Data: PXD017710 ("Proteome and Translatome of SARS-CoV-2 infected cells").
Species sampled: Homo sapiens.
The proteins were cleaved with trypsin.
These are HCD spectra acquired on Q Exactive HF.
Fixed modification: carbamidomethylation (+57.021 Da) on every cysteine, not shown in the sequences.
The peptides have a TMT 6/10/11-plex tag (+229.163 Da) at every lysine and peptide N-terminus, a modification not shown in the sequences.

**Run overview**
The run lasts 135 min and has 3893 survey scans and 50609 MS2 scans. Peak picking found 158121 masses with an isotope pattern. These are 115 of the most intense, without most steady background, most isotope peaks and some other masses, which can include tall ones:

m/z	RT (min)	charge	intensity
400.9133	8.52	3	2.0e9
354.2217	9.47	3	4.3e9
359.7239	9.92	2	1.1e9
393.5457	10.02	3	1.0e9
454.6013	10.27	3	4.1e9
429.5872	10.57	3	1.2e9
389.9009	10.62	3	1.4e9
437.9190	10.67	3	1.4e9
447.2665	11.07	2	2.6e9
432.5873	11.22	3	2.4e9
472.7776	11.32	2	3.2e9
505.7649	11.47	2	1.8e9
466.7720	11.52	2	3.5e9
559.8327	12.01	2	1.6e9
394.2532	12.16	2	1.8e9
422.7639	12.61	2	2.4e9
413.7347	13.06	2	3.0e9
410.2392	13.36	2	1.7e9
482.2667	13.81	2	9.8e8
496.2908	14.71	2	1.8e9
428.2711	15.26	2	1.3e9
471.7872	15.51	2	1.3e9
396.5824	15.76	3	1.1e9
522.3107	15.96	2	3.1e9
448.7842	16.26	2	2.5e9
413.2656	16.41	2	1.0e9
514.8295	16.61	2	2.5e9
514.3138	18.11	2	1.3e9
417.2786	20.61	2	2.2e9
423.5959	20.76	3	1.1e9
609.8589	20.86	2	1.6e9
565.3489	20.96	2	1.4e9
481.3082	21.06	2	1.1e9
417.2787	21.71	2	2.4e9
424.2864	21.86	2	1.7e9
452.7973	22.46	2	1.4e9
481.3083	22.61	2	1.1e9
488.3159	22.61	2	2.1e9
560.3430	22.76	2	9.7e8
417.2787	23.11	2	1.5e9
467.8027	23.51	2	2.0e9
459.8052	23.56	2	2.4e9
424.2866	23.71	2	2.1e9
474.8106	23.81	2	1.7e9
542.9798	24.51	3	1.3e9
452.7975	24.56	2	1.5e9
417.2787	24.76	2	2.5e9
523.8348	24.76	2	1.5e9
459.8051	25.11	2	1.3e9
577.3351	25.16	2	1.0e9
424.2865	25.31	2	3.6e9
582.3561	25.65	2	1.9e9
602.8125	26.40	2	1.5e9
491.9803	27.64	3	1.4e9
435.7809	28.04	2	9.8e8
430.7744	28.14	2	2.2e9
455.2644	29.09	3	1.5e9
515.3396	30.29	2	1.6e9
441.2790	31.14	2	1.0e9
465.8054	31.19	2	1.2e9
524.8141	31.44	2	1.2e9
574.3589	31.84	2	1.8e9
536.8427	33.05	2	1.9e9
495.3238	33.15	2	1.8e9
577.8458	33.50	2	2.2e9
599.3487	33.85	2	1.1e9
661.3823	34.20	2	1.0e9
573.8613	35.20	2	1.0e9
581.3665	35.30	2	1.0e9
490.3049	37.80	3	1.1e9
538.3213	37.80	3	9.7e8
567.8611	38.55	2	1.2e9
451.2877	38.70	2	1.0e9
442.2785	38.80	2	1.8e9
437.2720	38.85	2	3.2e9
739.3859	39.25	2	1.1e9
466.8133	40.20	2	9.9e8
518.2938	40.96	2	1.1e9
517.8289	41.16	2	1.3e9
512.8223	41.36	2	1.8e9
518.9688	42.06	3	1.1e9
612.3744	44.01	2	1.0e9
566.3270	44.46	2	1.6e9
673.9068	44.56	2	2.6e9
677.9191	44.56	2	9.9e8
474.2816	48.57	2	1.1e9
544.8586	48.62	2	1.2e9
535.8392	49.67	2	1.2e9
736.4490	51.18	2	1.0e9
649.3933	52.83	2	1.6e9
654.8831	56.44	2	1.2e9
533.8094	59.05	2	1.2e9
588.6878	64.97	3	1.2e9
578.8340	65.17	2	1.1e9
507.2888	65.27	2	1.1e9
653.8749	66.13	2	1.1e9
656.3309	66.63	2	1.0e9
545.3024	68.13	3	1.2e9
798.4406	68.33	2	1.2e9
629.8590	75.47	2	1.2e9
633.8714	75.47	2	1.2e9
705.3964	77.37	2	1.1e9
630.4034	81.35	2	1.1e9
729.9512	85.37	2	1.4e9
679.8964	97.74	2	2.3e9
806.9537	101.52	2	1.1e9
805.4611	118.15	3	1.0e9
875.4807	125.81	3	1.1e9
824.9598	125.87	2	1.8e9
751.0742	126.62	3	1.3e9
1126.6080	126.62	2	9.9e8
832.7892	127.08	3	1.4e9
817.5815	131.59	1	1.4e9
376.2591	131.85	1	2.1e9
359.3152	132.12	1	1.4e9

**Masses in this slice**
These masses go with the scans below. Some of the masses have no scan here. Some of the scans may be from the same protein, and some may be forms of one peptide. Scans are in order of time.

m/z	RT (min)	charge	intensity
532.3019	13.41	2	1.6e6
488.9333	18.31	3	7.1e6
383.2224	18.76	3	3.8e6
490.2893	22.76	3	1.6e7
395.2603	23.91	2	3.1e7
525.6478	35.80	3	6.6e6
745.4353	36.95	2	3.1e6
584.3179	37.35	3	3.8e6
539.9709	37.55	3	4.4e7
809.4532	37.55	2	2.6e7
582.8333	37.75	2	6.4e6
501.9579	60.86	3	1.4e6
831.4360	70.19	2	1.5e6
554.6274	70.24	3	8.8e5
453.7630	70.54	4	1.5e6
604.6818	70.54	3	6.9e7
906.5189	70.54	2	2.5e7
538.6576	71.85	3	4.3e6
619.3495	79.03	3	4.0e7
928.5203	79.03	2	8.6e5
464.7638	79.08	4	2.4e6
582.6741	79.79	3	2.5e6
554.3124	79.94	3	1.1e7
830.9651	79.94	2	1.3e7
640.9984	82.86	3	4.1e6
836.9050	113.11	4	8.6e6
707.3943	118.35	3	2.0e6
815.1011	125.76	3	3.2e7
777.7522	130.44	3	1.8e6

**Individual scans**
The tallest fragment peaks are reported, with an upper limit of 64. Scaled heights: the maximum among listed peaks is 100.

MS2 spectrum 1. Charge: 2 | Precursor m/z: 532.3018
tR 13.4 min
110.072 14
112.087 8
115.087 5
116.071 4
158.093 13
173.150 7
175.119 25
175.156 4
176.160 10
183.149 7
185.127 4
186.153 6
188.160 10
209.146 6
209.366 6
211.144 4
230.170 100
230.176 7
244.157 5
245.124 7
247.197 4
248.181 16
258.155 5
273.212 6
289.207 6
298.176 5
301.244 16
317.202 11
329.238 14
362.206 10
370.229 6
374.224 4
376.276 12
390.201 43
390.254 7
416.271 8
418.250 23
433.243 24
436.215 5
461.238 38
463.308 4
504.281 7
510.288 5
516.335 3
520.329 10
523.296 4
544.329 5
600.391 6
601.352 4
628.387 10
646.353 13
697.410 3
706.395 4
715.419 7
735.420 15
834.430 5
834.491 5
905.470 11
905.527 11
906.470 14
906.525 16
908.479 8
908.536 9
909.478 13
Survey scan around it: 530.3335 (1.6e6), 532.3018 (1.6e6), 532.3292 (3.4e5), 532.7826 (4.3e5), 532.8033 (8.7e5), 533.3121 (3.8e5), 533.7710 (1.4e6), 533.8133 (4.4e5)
Identified fragments:
y1 +R: 175.119
y4 +SSS: 436.215
y6 +PI: 646.353
b1 +S: 317.202
b2 +T: 418.250
b4 +PI: 628.387
b5 +S: 715.419
y1-NH3: 158.093
y2-NH3: 245.124
b5-H2O: 697.410
a1: 289.207
a2: 390.254
a4: 600.391
precursor-H2O++: 523.296
imm R-NH3: 112.087
cleaved tag: 230.170
What it could be:
1. STPISSSR, 95%
Protein: 5'-3' exoribonuclease 1 (XRN1, Q8IZH2)

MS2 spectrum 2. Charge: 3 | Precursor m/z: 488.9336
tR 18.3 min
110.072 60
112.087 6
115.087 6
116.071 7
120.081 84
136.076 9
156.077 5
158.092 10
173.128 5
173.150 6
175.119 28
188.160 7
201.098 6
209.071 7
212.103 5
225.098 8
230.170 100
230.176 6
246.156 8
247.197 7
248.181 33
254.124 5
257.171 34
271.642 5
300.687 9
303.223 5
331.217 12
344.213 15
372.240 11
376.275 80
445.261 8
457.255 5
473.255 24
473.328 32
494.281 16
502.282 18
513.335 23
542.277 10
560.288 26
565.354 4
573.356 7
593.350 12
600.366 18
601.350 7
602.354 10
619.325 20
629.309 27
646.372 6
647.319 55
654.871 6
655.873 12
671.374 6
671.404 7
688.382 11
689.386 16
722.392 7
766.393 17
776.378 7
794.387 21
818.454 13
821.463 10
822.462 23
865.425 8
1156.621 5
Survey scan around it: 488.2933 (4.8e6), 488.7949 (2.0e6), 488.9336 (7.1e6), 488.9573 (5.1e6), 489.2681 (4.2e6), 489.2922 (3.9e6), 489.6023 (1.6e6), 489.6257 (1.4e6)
Identified fragments:
y1 +K: 376.275
y2 +H: 513.335
y2++: 257.171
y3 +S: 600.366
y3++: 300.687
y4 +A: 671.404
b1 +N: 344.213
b2 +E: 473.255
b3 +S: 560.288
b4 +S: 647.319
b5 +F: 794.387
b6 +A: 865.425
b3-H2O: 542.277
b4-H2O: 629.309
b5-H2O: 776.378
a2: 445.261
a4: 619.325
a5: 766.393
internal-SH: 225.098
imm H: 110.072
imm F: 120.081
cleaved tag: 230.170
What it could be:
1. NESSFASHK, 99%
Protein: Regulator of microtubule dynamics protein 1 (RMDN1, Q96DB5)

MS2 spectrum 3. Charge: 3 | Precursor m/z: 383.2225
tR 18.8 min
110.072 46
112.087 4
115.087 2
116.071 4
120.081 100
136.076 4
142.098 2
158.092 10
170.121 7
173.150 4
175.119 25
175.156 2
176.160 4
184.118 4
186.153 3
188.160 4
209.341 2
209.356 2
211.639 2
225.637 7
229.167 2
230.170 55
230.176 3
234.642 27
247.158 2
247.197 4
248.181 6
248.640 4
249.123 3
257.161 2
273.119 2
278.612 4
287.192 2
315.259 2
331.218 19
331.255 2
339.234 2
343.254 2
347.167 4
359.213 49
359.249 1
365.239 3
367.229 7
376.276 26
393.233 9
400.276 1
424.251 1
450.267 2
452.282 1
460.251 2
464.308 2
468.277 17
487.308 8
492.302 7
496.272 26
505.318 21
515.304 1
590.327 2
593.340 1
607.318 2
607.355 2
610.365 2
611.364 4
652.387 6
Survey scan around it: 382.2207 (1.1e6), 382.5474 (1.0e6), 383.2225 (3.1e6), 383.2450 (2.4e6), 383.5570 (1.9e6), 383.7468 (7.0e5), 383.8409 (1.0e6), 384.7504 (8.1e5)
Identified fragments: none made
What it could be: no reliable match

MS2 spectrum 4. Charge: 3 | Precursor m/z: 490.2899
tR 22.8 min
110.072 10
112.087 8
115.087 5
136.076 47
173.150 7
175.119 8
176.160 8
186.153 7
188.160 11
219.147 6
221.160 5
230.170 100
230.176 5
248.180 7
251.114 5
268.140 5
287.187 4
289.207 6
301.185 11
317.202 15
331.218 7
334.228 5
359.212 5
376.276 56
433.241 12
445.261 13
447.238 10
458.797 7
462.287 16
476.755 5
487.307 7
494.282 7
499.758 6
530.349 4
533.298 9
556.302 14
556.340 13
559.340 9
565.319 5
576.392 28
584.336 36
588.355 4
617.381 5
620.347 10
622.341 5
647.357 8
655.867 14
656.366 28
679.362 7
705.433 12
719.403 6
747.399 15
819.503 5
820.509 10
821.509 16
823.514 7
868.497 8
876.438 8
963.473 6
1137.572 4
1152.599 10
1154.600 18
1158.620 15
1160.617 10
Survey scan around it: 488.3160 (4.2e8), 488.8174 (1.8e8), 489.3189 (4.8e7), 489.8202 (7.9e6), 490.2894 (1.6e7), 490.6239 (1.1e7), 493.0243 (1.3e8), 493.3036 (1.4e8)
Identified fragments:
y1 +K: 376.276
y3 +SL: 576.392
y4 +E: 705.433
y5 +Y: 868.497
b1 +S: 317.202
b2 +Q: 445.261
b3++ +R: 301.185
b5++ +YE: 447.238
b3-NH3: 584.336
b4-NH3: 747.399
b5-NH3: 876.438
b6-NH3: 963.473
a1: 289.207
imm R-NH3: 112.087
imm Y: 136.076
cleaved tag: 230.170
What it could be:
1. SQRYESLK, 99%
Protein: Large ribosomal subunit protein eL29 (RPL29, P47914)

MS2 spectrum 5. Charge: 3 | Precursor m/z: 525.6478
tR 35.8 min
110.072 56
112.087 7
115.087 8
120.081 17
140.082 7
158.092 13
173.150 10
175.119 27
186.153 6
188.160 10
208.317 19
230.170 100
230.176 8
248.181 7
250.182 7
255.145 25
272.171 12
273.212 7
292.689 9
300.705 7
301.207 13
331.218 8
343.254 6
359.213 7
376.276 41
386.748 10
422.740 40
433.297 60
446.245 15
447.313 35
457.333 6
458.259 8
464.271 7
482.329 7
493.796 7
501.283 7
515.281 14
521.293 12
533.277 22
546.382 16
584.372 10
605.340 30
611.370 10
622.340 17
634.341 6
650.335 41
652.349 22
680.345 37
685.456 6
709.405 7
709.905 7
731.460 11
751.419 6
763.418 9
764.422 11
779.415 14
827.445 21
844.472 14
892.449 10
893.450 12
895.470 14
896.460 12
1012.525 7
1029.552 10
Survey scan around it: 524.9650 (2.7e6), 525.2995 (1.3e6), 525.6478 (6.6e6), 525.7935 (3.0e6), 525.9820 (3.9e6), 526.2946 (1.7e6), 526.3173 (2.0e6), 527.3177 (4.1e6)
Identified fragments:
y1 +K: 376.276
y2 +G: 433.297
y3 +L: 546.382
y5 +AN: 731.460
b1 +L: 343.254
b2++ +R: 250.182
b5 +ETD: 844.472
b5++: 422.740
b6++ +A: 458.259
b7 +N: 1029.552
b7++: 515.281
b2-NH3: 482.329
b3-NH3: 611.370
b5-NH3: 827.445
b7-NH3: 1012.525
imm R-NH3: 112.087
cleaved tag: 230.170
What it could be:
1. LRETDANLGK, 99%
Protein: Vesicle transport through interaction with t-SNAREs homolog 1A (VTI1A, Q96AJ9)
Looks chimeric with: TDSFVPR, charge 2, m/z 525.79; its peaks: y1 175.119, y2 272.171, b2 446.245, b3 533.277, y5 605.340, b4 680.345, b5 779.415

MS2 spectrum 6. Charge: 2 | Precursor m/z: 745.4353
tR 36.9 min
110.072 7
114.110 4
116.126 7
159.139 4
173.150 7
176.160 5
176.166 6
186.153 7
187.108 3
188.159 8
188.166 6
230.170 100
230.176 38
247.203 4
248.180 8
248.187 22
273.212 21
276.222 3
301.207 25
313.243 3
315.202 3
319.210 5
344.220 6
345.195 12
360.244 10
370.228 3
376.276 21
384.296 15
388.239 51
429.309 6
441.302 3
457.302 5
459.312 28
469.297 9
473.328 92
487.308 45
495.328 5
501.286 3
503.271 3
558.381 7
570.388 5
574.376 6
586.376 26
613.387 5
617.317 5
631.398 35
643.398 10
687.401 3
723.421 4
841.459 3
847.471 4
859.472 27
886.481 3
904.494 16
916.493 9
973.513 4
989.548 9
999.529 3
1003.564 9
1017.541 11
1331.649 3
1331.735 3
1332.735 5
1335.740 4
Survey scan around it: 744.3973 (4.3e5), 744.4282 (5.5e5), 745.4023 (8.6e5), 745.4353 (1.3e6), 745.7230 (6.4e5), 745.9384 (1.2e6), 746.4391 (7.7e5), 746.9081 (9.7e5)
Identified fragments:
y1 +K: 376.276
y2 +P: 473.328
y3 +T: 574.376
y4 +G: 631.398
y6 +TD: 847.471
y7 +G: 904.494
y8 +V: 1003.564
b1 +A: 301.207
b2 +S: 388.239
b3 +V: 487.308
b4 +V: 586.376
b5 +G: 643.398
b7 +TD: 859.472
b8 +G: 916.493
b9 +T: 1017.541
y4-H2O: 613.387
y7-H2O: 886.481
b2-H2O: 370.228
b3-H2O: 469.297
b7-H2O: 841.459
b9-H2O: 999.529
a1: 273.212
a2: 360.244
a3: 459.312
a4: 558.381
a9: 989.548
internal-SV: 187.108
cleaved tag: 230.170
What it could be:
1. ASVVGTDGTPK, 99%
Protein: Signal-induced proliferation-associated 1-like protein 1 (SIPA1L1, O43166)

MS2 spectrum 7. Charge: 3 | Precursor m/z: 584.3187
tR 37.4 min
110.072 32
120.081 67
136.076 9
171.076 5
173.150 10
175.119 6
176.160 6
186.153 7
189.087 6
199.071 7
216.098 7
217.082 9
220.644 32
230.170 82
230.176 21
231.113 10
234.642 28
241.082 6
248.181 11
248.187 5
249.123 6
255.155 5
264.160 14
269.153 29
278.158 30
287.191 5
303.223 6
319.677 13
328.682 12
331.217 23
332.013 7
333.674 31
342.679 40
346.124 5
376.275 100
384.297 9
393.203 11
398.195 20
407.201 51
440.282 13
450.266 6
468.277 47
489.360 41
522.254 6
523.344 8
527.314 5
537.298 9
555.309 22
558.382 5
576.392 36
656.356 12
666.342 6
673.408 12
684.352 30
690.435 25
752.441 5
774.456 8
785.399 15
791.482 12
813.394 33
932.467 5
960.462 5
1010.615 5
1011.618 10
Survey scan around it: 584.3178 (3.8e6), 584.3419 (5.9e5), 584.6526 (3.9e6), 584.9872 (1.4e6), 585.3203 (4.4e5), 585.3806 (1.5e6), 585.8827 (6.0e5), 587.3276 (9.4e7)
Identified fragments:
y1 +K: 376.275
y2 +L: 489.360
y3 +S: 576.392
y4 +N: 690.435
y5 +T: 791.482
b1 +T: 331.217
b2 +H: 468.277
b2++: 234.642
b3 +S: 555.309
b3++: 278.158
b4 +E: 684.352
b4++: 342.679
b5 +E: 813.394
b5++: 407.201
b6 +F: 960.462
y3-H2O: 558.382
y4-NH3: 673.408
y5-NH3: 774.456
b2-H2O: 450.266
b3-H2O: 537.298
b3-H2O++: 269.153
b4-H2O: 666.342
b4-H2O++: 333.674
b5-H2O++: 398.195
b7-H2O++: 522.254
a1: 303.223
a2: 440.282
a3: 527.314
a4: 656.356
a5: 785.399
a6: 932.467
internal-SE-CO: 189.087
internal-SE-H2O: 199.071
internal-TN: 216.098
internal-SE: 217.082
internal-FT-H2O: 231.113
internal-FT: 249.123
internal-SEE: 346.124
imm H: 110.072
imm F: 120.081
cleaved tag: 230.170
What it could be:
1. THSEEFTNSLK, 99%
Protein: SH2 domain-containing protein 4A (SH2D4A, Q9H788)

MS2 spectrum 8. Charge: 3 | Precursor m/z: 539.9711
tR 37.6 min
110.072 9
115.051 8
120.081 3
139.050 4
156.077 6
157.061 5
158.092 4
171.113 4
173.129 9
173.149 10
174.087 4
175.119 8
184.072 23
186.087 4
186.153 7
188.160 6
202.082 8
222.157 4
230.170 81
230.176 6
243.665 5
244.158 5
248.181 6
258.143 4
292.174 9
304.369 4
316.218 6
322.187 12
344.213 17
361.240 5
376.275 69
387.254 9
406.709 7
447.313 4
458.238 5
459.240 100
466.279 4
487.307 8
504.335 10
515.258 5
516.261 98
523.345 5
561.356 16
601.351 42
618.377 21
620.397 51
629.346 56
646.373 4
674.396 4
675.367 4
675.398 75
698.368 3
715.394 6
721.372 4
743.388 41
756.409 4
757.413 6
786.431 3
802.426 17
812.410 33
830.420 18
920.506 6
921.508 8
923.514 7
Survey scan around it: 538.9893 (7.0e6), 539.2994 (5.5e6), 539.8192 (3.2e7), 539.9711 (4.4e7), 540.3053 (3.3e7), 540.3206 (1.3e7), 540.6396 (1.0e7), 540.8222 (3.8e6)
Identified fragments:
y1 +K: 376.275
y2 +Q: 504.335
y3 +G: 561.356
y4 +G: 618.377
y5 +G: 675.398
b2 +GG: 344.213
b3 +D: 459.240
b4 +G: 516.261
b5 +I: 629.346
b6 +N: 743.388
b7 +S: 830.420
y2-NH3: 487.307
y2-NH3++: 244.158
y4-NH3: 601.351
b7-H2O: 812.410
a2: 316.218
a6: 715.394
a7: 802.426
internal-GG: 115.051
internal-GQ-CO: 158.092
internal-GI: 171.113
internal-NS-CO: 174.087
internal-NS-H2O: 184.072
internal-GQ: 186.087
internal-NS: 202.082
internal-SIG: 258.143
cleaved tag: 230.170
What it could be:
1. GGDGINSIGGGQK, 99%
Protein: Procollagen-lysine,2-oxoglutarate 5-dioxygenase 2 (PLOD2, O00469)

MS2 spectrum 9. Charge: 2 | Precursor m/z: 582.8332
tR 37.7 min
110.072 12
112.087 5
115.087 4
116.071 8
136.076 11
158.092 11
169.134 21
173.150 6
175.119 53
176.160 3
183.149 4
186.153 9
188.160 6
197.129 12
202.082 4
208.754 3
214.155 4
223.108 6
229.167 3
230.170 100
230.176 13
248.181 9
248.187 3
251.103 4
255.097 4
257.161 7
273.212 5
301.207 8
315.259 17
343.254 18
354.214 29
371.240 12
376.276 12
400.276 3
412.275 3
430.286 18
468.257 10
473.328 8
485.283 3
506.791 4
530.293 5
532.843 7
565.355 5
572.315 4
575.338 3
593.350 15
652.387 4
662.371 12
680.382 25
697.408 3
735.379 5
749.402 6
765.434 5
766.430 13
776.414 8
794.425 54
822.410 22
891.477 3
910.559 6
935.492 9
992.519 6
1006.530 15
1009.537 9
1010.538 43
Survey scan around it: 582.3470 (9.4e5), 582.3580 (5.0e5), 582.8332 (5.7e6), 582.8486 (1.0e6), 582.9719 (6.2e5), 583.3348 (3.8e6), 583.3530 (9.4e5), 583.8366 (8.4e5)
Identified fragments:
y1 +R: 175.119
y3 +PV: 371.240
y4 +N: 485.283
y5 +S: 572.315
y6 +Y: 735.379
y7 +S: 822.410
b1 +I: 343.254
b2 +S: 430.286
b3 +Y: 593.350
b4 +S: 680.382
b5 +N: 794.425
b6 +P: 891.477
y1-NH3: 158.092
y2-NH3: 257.161
y3-NH3: 354.214
y4-NH3: 468.257
b2-H2O: 412.275
b3-H2O: 575.338
b4-H2O: 662.371
b5-H2O: 776.414
a1: 315.259
a3: 565.355
a4: 652.387
a5: 766.430
internal-PV-CO: 169.134
internal-PV: 197.129
internal-SN: 202.082
internal-SY-CO: 223.108
internal-SY: 251.103
imm R-NH3: 112.087
imm Y: 136.076
cleaved tag: 230.170
What it could be:
1. ISYSNPVR, 99%
Protein: Ubiquitin-like modifier-activating enzyme ATG7 (ATG7, O95352)

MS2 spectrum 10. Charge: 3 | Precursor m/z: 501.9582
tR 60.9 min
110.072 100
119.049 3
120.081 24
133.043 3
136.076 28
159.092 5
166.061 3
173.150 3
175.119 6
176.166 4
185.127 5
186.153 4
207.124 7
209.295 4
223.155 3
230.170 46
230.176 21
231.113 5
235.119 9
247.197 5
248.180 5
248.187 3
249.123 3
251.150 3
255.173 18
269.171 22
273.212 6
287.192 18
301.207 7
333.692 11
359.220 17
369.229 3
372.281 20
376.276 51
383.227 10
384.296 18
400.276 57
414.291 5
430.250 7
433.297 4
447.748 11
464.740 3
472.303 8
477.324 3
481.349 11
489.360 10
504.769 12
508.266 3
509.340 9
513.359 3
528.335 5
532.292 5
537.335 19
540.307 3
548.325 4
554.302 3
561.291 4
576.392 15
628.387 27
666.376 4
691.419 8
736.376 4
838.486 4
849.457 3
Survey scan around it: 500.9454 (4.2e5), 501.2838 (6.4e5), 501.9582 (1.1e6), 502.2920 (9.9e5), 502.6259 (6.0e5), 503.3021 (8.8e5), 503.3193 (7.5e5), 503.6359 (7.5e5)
Identified fragments:
y1 +K: 376.276
y2 +L: 489.360
y3 +S: 576.392
y4 +D: 691.419
y5 +F: 838.486
b1 +G: 287.192
b2 +L: 400.276
b3 +H: 537.335
b3++: 269.171
b4 +E: 666.376
b4++: 333.692
b6++ +FD: 464.740
a2: 372.281
a3: 509.340
internal-LH-CO: 223.155
internal-LH: 251.150
imm H: 110.072
imm F: 120.081
cleaved tag: 230.170
What it could be:
1. GLHEFDSLK, 99%
Protein: Phosphatidylinositol 4,5-bisphosphate 3-kinase catalytic subunit beta isoform (PIK3CB, P42338)

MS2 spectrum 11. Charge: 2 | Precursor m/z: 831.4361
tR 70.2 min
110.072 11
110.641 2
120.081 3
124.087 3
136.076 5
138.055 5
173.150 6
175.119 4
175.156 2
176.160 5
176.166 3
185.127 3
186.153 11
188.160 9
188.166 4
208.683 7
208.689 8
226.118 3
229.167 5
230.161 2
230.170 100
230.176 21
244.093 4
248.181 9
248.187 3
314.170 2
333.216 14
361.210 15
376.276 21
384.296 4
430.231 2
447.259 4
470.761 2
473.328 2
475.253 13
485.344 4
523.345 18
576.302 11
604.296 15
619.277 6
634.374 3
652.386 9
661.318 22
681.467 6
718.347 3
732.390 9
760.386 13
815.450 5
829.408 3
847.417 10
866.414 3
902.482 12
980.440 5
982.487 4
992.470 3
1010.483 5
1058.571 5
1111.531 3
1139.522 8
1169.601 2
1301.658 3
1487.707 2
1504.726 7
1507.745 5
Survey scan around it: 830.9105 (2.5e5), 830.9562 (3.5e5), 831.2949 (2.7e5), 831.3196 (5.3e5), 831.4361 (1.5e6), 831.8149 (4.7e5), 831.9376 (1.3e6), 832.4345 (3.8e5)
Identified fragments:
y1 +K: 376.276
y2 +F: 523.345
y3 +E: 652.386
y4 +Y: 815.450
y5 +S: 902.482
y7 +GV: 1058.571
y9 +NE: 1301.658
b1 +M: 361.210
b2 +N: 475.253
b3 +E: 604.296
b4 +G: 661.318
b5 +V: 760.386
b6 +S: 847.417
b7 +Y: 1010.483
b8 +E: 1139.522
y3-H2O: 634.374
y8-H2O: 1169.601
b6-H2O: 829.408
b7-H2O: 992.470
a1: 333.216
a2: 447.259
a3: 576.302
a5: 732.390
a7: 982.487
a8: 1111.531
internal-NE: 244.093
imm F: 120.081
imm Y: 136.076
cleaved tag: 230.170
What it could be:
1. MNEGVSYEFK, 99%
Protein: Signal-induced proliferation-associated 1-like protein 1 (SIPA1L1, O43166)

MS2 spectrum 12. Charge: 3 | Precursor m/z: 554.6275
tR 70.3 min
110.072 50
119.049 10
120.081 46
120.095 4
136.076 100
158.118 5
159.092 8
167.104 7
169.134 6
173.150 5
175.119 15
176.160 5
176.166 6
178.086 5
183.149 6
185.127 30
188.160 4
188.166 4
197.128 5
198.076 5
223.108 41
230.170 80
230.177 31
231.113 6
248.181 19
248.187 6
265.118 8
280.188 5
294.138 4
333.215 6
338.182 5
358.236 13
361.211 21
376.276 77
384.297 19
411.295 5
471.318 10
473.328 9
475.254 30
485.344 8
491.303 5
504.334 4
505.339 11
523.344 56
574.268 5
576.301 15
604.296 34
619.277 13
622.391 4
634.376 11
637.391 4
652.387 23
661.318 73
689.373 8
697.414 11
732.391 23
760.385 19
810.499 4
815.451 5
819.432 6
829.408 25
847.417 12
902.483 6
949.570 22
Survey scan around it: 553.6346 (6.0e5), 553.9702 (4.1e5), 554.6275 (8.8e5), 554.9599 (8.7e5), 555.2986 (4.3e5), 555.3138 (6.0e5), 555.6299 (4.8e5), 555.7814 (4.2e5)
Same neutral mass as scan 11, in a different charge state and at about the same time. The peaks in common include that scan's b4, b5, b6, y1, y2, y3, y4 and y5.
Identified fragments:
y1 +K: 376.276
y2 +F: 523.344
y3 +E: 652.387
y4 +Y: 815.451
y5 +S: 902.483
b1 +M: 361.211
b2 +N: 475.254
b3 +E: 604.296
b4 +G: 661.318
b5 +V: 760.385
b6 +S: 847.417
y3-H2O: 634.376
b6-H2O: 829.408
a1: 333.215
a3: 576.301
a5: 732.391
imm F: 120.081
imm Y: 136.076
cleaved tag: 230.170
What it could be:
1. MNEGVSYEFK, 99%
Protein: Signal-induced proliferation-associated 1-like protein 1 (SIPA1L1, O43166)

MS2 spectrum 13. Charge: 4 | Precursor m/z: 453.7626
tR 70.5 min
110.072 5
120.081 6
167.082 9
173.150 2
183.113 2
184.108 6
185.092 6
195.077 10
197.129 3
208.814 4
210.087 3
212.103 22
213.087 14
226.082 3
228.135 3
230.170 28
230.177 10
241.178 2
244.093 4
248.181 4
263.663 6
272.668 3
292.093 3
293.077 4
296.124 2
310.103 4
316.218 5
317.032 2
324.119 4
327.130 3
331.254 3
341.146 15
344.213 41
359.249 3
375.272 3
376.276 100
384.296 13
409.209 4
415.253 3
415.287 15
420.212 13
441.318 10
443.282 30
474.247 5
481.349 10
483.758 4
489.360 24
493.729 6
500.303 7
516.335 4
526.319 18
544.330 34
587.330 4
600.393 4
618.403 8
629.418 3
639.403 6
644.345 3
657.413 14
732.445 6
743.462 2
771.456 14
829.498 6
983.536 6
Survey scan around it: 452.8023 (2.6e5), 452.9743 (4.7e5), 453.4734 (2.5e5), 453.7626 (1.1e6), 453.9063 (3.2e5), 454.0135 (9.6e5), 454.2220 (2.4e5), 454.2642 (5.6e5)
Identified fragments:
y1 +K: 376.276
y2 +I: 489.360
y3 +E: 618.403
y4 +N: 732.445
y5 +P: 829.498
y5++: 415.253
b1 +N: 344.213
b2 +V: 443.282
b3 +T: 544.330
b4 +L: 657.413
b5 +N: 771.456
b7 +PD: 983.536
y1-NH3: 359.249
y3-H2O: 600.393
b3-H2O: 526.319
b4-H2O: 639.403
a1: 316.218
a2: 415.287
a3: 516.335
a4: 629.418
a5: 743.462
internal-NP-CO: 184.108
internal-PD-CO: 185.092
internal-NP: 212.103
internal-PD: 213.087
internal-NE-H2O: 226.082
internal-LN: 228.135
internal-NE: 244.093
internal-NPD: 327.130
internal-PNE: 341.146
cleaved tag: 230.170
What it could be:
1. NVTLNPDPNEIK, 99%
Protein: Isopentenyl-diphosphate Delta-isomerase 1 (IDI1, Q13907)

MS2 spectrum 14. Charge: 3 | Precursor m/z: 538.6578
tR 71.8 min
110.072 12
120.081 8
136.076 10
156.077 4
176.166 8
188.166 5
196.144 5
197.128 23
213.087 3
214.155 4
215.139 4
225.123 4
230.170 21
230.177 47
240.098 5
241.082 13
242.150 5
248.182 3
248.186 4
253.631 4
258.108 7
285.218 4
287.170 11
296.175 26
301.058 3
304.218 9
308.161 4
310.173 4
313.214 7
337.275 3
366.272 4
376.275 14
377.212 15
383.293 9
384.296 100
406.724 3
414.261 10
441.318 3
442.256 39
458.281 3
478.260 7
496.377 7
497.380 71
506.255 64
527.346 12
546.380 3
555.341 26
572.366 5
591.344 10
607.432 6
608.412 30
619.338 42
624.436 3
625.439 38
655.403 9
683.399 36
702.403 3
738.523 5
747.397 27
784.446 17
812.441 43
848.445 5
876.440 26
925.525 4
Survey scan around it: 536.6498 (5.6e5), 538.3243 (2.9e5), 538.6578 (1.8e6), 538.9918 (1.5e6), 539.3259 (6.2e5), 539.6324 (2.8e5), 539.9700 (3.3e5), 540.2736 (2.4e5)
Identified fragments: none made
What it could be: none found

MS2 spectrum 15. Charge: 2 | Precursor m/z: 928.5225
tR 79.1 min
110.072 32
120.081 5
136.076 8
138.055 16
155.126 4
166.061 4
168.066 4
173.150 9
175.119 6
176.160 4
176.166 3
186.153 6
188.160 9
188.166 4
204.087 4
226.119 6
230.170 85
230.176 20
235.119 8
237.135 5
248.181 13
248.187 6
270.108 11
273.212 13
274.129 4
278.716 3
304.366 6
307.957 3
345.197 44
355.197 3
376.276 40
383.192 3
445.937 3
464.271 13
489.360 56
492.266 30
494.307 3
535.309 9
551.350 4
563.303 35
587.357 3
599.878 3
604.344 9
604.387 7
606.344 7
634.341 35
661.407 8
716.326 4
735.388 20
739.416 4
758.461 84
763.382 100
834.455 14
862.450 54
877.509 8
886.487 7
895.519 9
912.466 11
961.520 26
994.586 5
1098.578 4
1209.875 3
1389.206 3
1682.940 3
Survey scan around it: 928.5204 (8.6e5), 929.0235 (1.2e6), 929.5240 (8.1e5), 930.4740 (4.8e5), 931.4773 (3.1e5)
Identified fragments:
y1 +K: 376.276
y2 +L: 489.360
y3 +D: 604.387
y4 +G: 661.407
y5 +P: 758.461
y6 +H: 895.519
y7 +V: 994.586
b1 +D: 345.197
b2 +F: 492.266
b3 +A: 563.303
b4 +A: 634.341
b5 +E: 763.382
b6 +V: 862.450
b7 +V: 961.520
b8 +H: 1098.578
y3-NH3: 587.357
y6-H2O: 877.509
a2: 464.271
a3: 535.309
a4: 606.344
a5: 735.388
a6: 834.455
internal-HP: 235.119
internal-VH: 237.135
internal-PGD: 270.108
internal-PGDL: 383.192
imm H: 110.072
imm F: 120.081
cleaved tag: 230.170
What it could be:
1. DFAAEVVHPGDLK, 99%
Protein: Tyrosine--tRNA ligase, cytoplasmic (YARS1, P54577)

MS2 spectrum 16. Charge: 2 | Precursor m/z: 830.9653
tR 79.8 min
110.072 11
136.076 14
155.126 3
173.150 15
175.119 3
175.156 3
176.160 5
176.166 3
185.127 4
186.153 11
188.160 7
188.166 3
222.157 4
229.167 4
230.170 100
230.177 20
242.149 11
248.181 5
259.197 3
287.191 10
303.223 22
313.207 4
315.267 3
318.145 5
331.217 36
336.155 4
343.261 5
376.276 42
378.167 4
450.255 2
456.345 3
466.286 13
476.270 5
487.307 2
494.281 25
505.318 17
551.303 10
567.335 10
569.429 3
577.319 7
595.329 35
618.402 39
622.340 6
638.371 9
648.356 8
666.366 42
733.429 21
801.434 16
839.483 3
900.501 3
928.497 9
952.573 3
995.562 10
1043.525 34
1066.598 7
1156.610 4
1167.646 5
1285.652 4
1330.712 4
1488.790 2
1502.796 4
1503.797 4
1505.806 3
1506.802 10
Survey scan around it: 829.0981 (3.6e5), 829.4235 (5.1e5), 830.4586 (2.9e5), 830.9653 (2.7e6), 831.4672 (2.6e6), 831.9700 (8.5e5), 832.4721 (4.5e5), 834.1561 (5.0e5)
Identified fragments:
y1 +K: 376.276
y2 +E: 505.318
y3 +L: 618.402
y4 +D: 733.429
y6 +YV: 995.562
y7 +A: 1066.598
y8 +T: 1167.646
y9 +Y: 1330.712
b1 +T: 331.217
b2 +Y: 494.281
b3 +T: 595.329
b4 +A: 666.366
b6 +YV: 928.497
b7 +D: 1043.525
b8 +L: 1156.610
b9 +E: 1285.652
y2-H2O: 487.307
b2-H2O: 476.270
b3-H2O: 577.319
b4-H2O: 648.356
a1: 303.223
a2: 466.286
a3: 567.335
a4: 638.371
a6: 900.501
internal-YTA-H2O: 318.145
internal-YTA: 336.155
internal-YVD: 378.167
imm Y: 136.076
cleaved tag: 230.170
What it could be:
1. TYTAYVDLEK, 99%
Protein: Tyrosine--tRNA ligase, cytoplasmic (YARS1, P54577)

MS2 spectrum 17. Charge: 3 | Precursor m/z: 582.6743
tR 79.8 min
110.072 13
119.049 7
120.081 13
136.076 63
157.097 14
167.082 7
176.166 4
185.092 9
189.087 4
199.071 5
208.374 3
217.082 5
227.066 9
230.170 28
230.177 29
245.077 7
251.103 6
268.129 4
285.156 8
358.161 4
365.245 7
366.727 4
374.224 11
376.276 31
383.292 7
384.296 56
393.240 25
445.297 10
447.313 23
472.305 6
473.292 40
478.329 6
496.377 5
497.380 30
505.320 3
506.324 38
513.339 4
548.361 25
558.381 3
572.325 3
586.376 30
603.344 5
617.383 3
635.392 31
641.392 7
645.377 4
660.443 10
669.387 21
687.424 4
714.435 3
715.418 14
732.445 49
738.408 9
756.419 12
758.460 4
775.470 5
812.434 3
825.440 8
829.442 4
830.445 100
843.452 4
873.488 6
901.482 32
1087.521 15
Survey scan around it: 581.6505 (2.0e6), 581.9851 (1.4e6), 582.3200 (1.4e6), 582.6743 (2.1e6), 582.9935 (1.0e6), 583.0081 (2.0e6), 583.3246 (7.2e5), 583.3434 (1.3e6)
Identified fragments:
y1 +K: 376.276
y2 +A: 447.313
y3 +T: 548.361
y4 +S: 635.392
y5 +P: 732.445
y5++: 366.727
b2 +GS: 374.224
b3 +V: 473.292
b4 +L: 586.376
b5 +E: 715.418
b6 +D: 830.445
b7 +A: 901.482
y4-H2O: 617.383
y5-H2O: 714.435
b6-H2O: 812.434
a3: 445.297
a4: 558.381
a5: 687.424
a7: 873.488
internal-PS-CO: 157.097
internal-PS-H2O: 167.082
internal-PS: 185.092
internal-ST: 189.087
internal-ED-CO: 217.082
internal-ED-H2O: 227.066
internal-ED: 245.077
internal-LED: 358.161
cleaved tag: 230.170
What it could be:
1. GSVLEDAIPSTAK, 99%
Protein: Signal-induced proliferation-associated 1-like protein 1 (SIPA1L1, O43166)

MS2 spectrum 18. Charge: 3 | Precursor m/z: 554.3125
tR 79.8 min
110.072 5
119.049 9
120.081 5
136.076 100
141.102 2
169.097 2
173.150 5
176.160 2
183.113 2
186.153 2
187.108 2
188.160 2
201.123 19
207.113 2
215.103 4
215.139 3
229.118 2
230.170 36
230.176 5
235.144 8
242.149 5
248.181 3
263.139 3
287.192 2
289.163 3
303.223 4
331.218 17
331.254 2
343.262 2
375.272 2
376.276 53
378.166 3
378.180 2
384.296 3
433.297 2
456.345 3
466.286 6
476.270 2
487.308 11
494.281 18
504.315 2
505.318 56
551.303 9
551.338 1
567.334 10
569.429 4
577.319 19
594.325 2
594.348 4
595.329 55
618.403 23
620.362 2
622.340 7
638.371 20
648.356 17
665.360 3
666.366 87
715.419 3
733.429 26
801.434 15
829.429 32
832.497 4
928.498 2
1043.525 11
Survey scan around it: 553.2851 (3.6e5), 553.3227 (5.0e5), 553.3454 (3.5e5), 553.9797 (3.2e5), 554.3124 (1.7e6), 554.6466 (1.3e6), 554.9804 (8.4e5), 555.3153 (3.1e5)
Same neutral mass as scan 16, at another charge and at about the same time. The peaks in common include that scan's b3, b4, b6, b7, y1, y2, y3 and y4.
Identified fragments:
y1 +K: 376.276
y2 +E: 505.318
y3 +L: 618.403
y4 +D: 733.429
y5 +V: 832.497
b1 +T: 331.218
b2 +Y: 494.281
b3 +T: 595.329
b4 +A: 666.366
b5 +Y: 829.429
b6 +V: 928.498
b7 +D: 1043.525
y2-H2O: 487.308
y4-H2O: 715.419
b2-H2O: 476.270
b3-H2O: 577.319
b4-H2O: 648.356
a1: 303.223
a2: 466.286
a3: 567.334
a4: 638.371
a5: 801.434
internal-VD-CO: 187.108
internal-DL-CO: 201.123
internal-VD: 215.103
internal-DL: 229.118
internal-YV-CO: 235.144
internal-YV: 263.139
internal-YVD: 378.166
imm Y: 136.076
cleaved tag: 230.170
What it could be:
1. TYTAYVDLEK, 99%
Protein: Tyrosine--tRNA ligase, cytoplasmic (YARS1, P54577)

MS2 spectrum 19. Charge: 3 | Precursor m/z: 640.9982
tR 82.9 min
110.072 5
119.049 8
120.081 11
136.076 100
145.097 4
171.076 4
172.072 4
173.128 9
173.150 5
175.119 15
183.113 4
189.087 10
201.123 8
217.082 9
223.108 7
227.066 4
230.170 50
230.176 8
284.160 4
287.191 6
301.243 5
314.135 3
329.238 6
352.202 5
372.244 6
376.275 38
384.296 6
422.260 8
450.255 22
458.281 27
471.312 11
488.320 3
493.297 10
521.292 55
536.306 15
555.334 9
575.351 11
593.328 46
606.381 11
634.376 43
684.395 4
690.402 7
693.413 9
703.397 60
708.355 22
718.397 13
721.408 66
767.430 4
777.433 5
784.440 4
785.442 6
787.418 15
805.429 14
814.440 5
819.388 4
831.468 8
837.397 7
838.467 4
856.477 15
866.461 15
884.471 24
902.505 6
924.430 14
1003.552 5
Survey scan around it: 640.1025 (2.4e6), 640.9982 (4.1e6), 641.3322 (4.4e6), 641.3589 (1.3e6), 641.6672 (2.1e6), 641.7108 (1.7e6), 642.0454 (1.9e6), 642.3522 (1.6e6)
Identified fragments:
y1 +K: 376.275
y2 +C: 536.306
y3 +G: 593.328
y4 +D: 708.355
y5 +E: 837.397
y6 +S: 924.430
b1 +G: 287.191
b2 +Y: 450.255
b3 +A: 521.292
b4 +L: 634.376
b5 +S: 721.408
b6 +Y: 884.471
y5-H2O: 819.388
b5-H2O: 703.397
b6-H2O: 866.461
a2: 422.260
a3: 493.297
a4: 606.381
a5: 693.413
a6: 856.477
internal-LS-CO: 173.128
internal-LS-H2O: 183.113
internal-SE-CO: 189.087
internal-LS: 201.123
internal-SE: 217.082
imm Y: 136.076
cleaved tag: 230.170
What it could be:
1. GYALSYLSEDGCK, 99%
Protein: SH2 domain-containing protein 4A (SH2D4A, Q9H788)

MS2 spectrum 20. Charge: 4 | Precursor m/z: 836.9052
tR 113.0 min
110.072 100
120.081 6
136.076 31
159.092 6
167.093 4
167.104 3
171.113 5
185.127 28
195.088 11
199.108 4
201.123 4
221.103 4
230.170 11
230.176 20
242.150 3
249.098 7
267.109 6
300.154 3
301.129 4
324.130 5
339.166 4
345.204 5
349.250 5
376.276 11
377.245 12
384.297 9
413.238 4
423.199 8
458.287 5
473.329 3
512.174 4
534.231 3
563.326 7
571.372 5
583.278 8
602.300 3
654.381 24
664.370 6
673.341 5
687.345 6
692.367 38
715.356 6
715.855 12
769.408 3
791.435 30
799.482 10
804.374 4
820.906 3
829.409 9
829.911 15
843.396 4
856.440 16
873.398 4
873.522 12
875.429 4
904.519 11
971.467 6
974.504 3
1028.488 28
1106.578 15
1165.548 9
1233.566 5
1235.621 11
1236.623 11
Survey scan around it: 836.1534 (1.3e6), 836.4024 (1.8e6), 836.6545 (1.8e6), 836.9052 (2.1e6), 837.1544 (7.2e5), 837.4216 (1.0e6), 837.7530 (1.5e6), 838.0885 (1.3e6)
Identified fragments:
b1 +F: 377.245
b2 +W: 563.326
b3 +E: 692.367
b4 +V: 791.435
b5 +I: 904.519
b7 +SD: 1106.578
b8 +E: 1235.621
a1: 349.250
a3: 664.370
internal-HG-CO: 167.093
internal-HG: 195.088
internal-IS: 201.123
internal-EH-H2O: 249.098
internal-EH: 267.109
internal-YH: 301.129
imm H: 110.072
imm F: 120.081
imm Y: 136.076
imm W: 159.092
cleaved tag: 230.170
b8 iso1: 1236.623
What it could be:
1. FWEVISDEHAIDSAGTYHGDSHLQ(deam)LER at M+2, 25%
2. anything else, 75%
Protein: Tubulin beta-8 chain (TUBB8, Q3ZCM7) (or a close relative), if the peptide is right

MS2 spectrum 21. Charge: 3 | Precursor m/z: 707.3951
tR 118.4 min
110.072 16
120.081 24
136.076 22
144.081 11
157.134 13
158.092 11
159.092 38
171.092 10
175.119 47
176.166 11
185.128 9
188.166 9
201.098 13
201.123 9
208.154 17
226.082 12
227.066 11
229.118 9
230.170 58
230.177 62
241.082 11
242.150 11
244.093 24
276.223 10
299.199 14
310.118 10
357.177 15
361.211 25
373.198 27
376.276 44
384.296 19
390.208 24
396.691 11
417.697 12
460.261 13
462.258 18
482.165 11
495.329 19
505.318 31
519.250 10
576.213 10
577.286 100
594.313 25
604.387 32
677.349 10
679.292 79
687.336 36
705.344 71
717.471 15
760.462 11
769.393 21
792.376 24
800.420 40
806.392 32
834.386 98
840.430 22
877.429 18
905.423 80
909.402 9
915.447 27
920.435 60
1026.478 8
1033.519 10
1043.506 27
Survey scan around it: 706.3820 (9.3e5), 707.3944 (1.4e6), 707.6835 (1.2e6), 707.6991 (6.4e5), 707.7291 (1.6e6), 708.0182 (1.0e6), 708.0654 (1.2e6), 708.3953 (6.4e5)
Identified fragments:
y1 +K: 376.276
y2 +E: 505.318
y3 +V: 604.387
y4 +I: 717.471
b4: 679.292
b5 +L: 792.376
b6 +Q: 920.435
b7 +I: 1033.519
cleaved tag: 230.170
What it could be:
1. SSCDLQILDAAIVEK, 99%
Protein: 5'-3' exoribonuclease 1 (XRN1, Q8IZH2)

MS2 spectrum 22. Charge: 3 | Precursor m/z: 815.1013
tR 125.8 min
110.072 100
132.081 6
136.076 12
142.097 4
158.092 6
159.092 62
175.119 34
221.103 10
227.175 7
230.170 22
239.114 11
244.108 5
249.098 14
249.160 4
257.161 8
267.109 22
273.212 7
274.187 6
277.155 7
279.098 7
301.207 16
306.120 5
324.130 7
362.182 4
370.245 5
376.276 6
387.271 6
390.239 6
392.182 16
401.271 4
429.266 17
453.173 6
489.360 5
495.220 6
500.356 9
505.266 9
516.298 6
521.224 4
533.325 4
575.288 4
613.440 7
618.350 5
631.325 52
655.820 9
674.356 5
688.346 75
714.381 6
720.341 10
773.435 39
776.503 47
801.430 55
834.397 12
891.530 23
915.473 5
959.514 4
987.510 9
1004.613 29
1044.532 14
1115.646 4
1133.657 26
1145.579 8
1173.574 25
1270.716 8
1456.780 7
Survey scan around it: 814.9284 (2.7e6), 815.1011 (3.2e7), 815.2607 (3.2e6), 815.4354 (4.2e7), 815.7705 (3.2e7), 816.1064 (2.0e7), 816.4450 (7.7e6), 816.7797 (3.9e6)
Identified fragments:
y1 +R: 175.119
y2 +V: 274.187
y3 +L: 387.271
y4 +L: 500.356
y5 +I: 613.440
y6 +Y: 776.503
y7 +D: 891.530
y8 +I: 1004.613
y9 +E: 1133.657
y10 +H: 1270.716
y12 +GE: 1456.780
b1 +A: 301.207
b2 +Q: 429.266
b3 +S: 516.298
b4 +D: 631.325
b5 +G: 688.346
b6 +I: 801.430
b7 +W: 987.510
b8 +G: 1044.532
b9 +E: 1173.574
b10++ +H: 655.820
b11++ +E: 720.341
b13++ +ID: 834.397
y1-NH3: 158.092
y2-NH3: 257.161
y3-NH3: 370.245
y9-H2O: 1115.646
a1: 273.212
a2: 401.271
a6: 773.435
a7: 959.514
a9: 1145.579
internal-IL: 227.175
internal-EH-CO: 239.114
internal-WG: 244.108
internal-EH-H2O: 249.098
internal-YI-CO: 249.160
internal-EH: 267.109
internal-YI: 277.155
internal-DY: 279.098
internal-GEH-H2O: 306.120
internal-GEH: 324.130
internal-YIL: 390.239
internal-IDY: 392.182
internal-GEHE: 453.173
internal-HEID: 495.220
internal-IDYI: 505.266
internal-EIDY: 521.224
imm H: 110.072
imm Y: 136.076
imm W: 159.092
cleaved tag: 230.170
What it could be:
1. AQSDGIWGEHEIDYILLVR, 99%
Protein: Isopentenyl-diphosphate Delta-isomerase 1 (IDI1, Q13907)

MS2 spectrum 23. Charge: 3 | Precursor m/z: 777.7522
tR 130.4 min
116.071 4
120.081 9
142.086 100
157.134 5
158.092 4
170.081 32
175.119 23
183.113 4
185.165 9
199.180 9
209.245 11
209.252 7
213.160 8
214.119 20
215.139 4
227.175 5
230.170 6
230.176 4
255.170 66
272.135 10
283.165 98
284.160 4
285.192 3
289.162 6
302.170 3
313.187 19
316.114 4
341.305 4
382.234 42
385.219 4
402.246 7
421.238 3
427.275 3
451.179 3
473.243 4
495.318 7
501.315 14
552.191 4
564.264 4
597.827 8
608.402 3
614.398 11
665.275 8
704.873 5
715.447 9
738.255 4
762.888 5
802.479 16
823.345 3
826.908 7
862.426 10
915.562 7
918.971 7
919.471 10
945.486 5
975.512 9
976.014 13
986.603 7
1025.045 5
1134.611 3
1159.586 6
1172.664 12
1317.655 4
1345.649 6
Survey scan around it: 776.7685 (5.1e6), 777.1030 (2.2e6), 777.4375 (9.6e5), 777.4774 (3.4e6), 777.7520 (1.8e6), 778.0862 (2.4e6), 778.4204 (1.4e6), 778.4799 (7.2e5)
Identified fragments: none made
What it could be: unidentified

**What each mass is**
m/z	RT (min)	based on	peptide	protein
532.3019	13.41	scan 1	STPISSSR	XRN1
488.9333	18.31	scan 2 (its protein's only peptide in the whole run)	NESSFASHK	RMDN1 (rests on one peptide)
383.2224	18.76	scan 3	unassigned	-
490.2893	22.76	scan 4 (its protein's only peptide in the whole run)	SQRYESLK	RPL29 (rests on one peptide)
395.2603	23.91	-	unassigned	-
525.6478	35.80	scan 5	LRETDANLGK	VTI1A
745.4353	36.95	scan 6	ASVVGTDGTPK	SIPA1L1
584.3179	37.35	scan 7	THSEEFTNSLK	SH2D4A
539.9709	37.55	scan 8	GGDGINSIGGGQK	PLOD2
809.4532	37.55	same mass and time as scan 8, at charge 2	GGDGINSIGGGQK	PLOD2
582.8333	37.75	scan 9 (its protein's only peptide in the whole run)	ISYSNPVR	ATG7 (rests on one peptide)
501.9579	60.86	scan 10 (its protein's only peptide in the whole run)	GLHEFDSLK	PIK3CB (rests on one peptide)
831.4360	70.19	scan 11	MNEGVSYEFK	SIPA1L1
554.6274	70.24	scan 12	MNEGVSYEFK	SIPA1L1
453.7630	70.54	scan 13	NVTLNPDPNEIK	IDI1
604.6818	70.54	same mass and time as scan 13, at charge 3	NVTLNPDPNEIK	IDI1
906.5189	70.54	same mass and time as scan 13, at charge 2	NVTLNPDPNEIK	IDI1
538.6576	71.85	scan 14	unassigned	-
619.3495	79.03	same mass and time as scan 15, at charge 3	DFAAEVVHPGDLK	YARS1
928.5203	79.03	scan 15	DFAAEVVHPGDLK	YARS1
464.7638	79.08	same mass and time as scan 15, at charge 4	DFAAEVVHPGDLK	YARS1
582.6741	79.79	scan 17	GSVLEDAIPSTAK	SIPA1L1
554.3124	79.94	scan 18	TYTAYVDLEK	YARS1
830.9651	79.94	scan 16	TYTAYVDLEK	YARS1
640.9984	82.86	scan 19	GYALSYLSEDGCK	SH2D4A
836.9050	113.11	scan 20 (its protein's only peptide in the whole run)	FWEVISDEHAIDSAGTYHGDSHLQ(deam)LER at M+2 (only a guess)	TUBB8 (or a close relative), if the peptide is right (rests on one peptide)
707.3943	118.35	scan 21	SSCDLQILDAAIVEK	XRN1
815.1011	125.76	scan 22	AQSDGIWGEHEIDYILLVR	IDI1
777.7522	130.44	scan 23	unassigned	-

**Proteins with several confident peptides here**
- Scans 1 and 21: 2 peptides of 5'-3' exoribonuclease 1 (XRN1, Q8IZH2). These scans cover residues 1045-1059 and 1682-1689 of its 1706 residues.
- Scans 6, 11, 12 and 17: 3 peptides of Signal-induced proliferation-associated 1-like protein 1 (SIPA1L1, O43166). These scans cover residues 18-28, 549-561 and 1050-1059 of its 1804 residues.
- Scans 7 and 19: 2 peptides of SH2 domain-containing protein 4A (SH2D4A, Q9H788). These scans cover residues 116-126 and 380-392 of its 454 residues.
- Scans 13 and 22: 2 peptides of Isopentenyl-diphosphate Delta-isomerase 1 (IDI1, Q13907). These scans cover residues 138-156 and 158-169 of its 227 residues.
- Scans 15, 16 and 18: 2 peptides of Tyrosine--tRNA ligase, cytoplasmic (YARS1, P54577). These scans cover residues 288-310 of its 528 residues.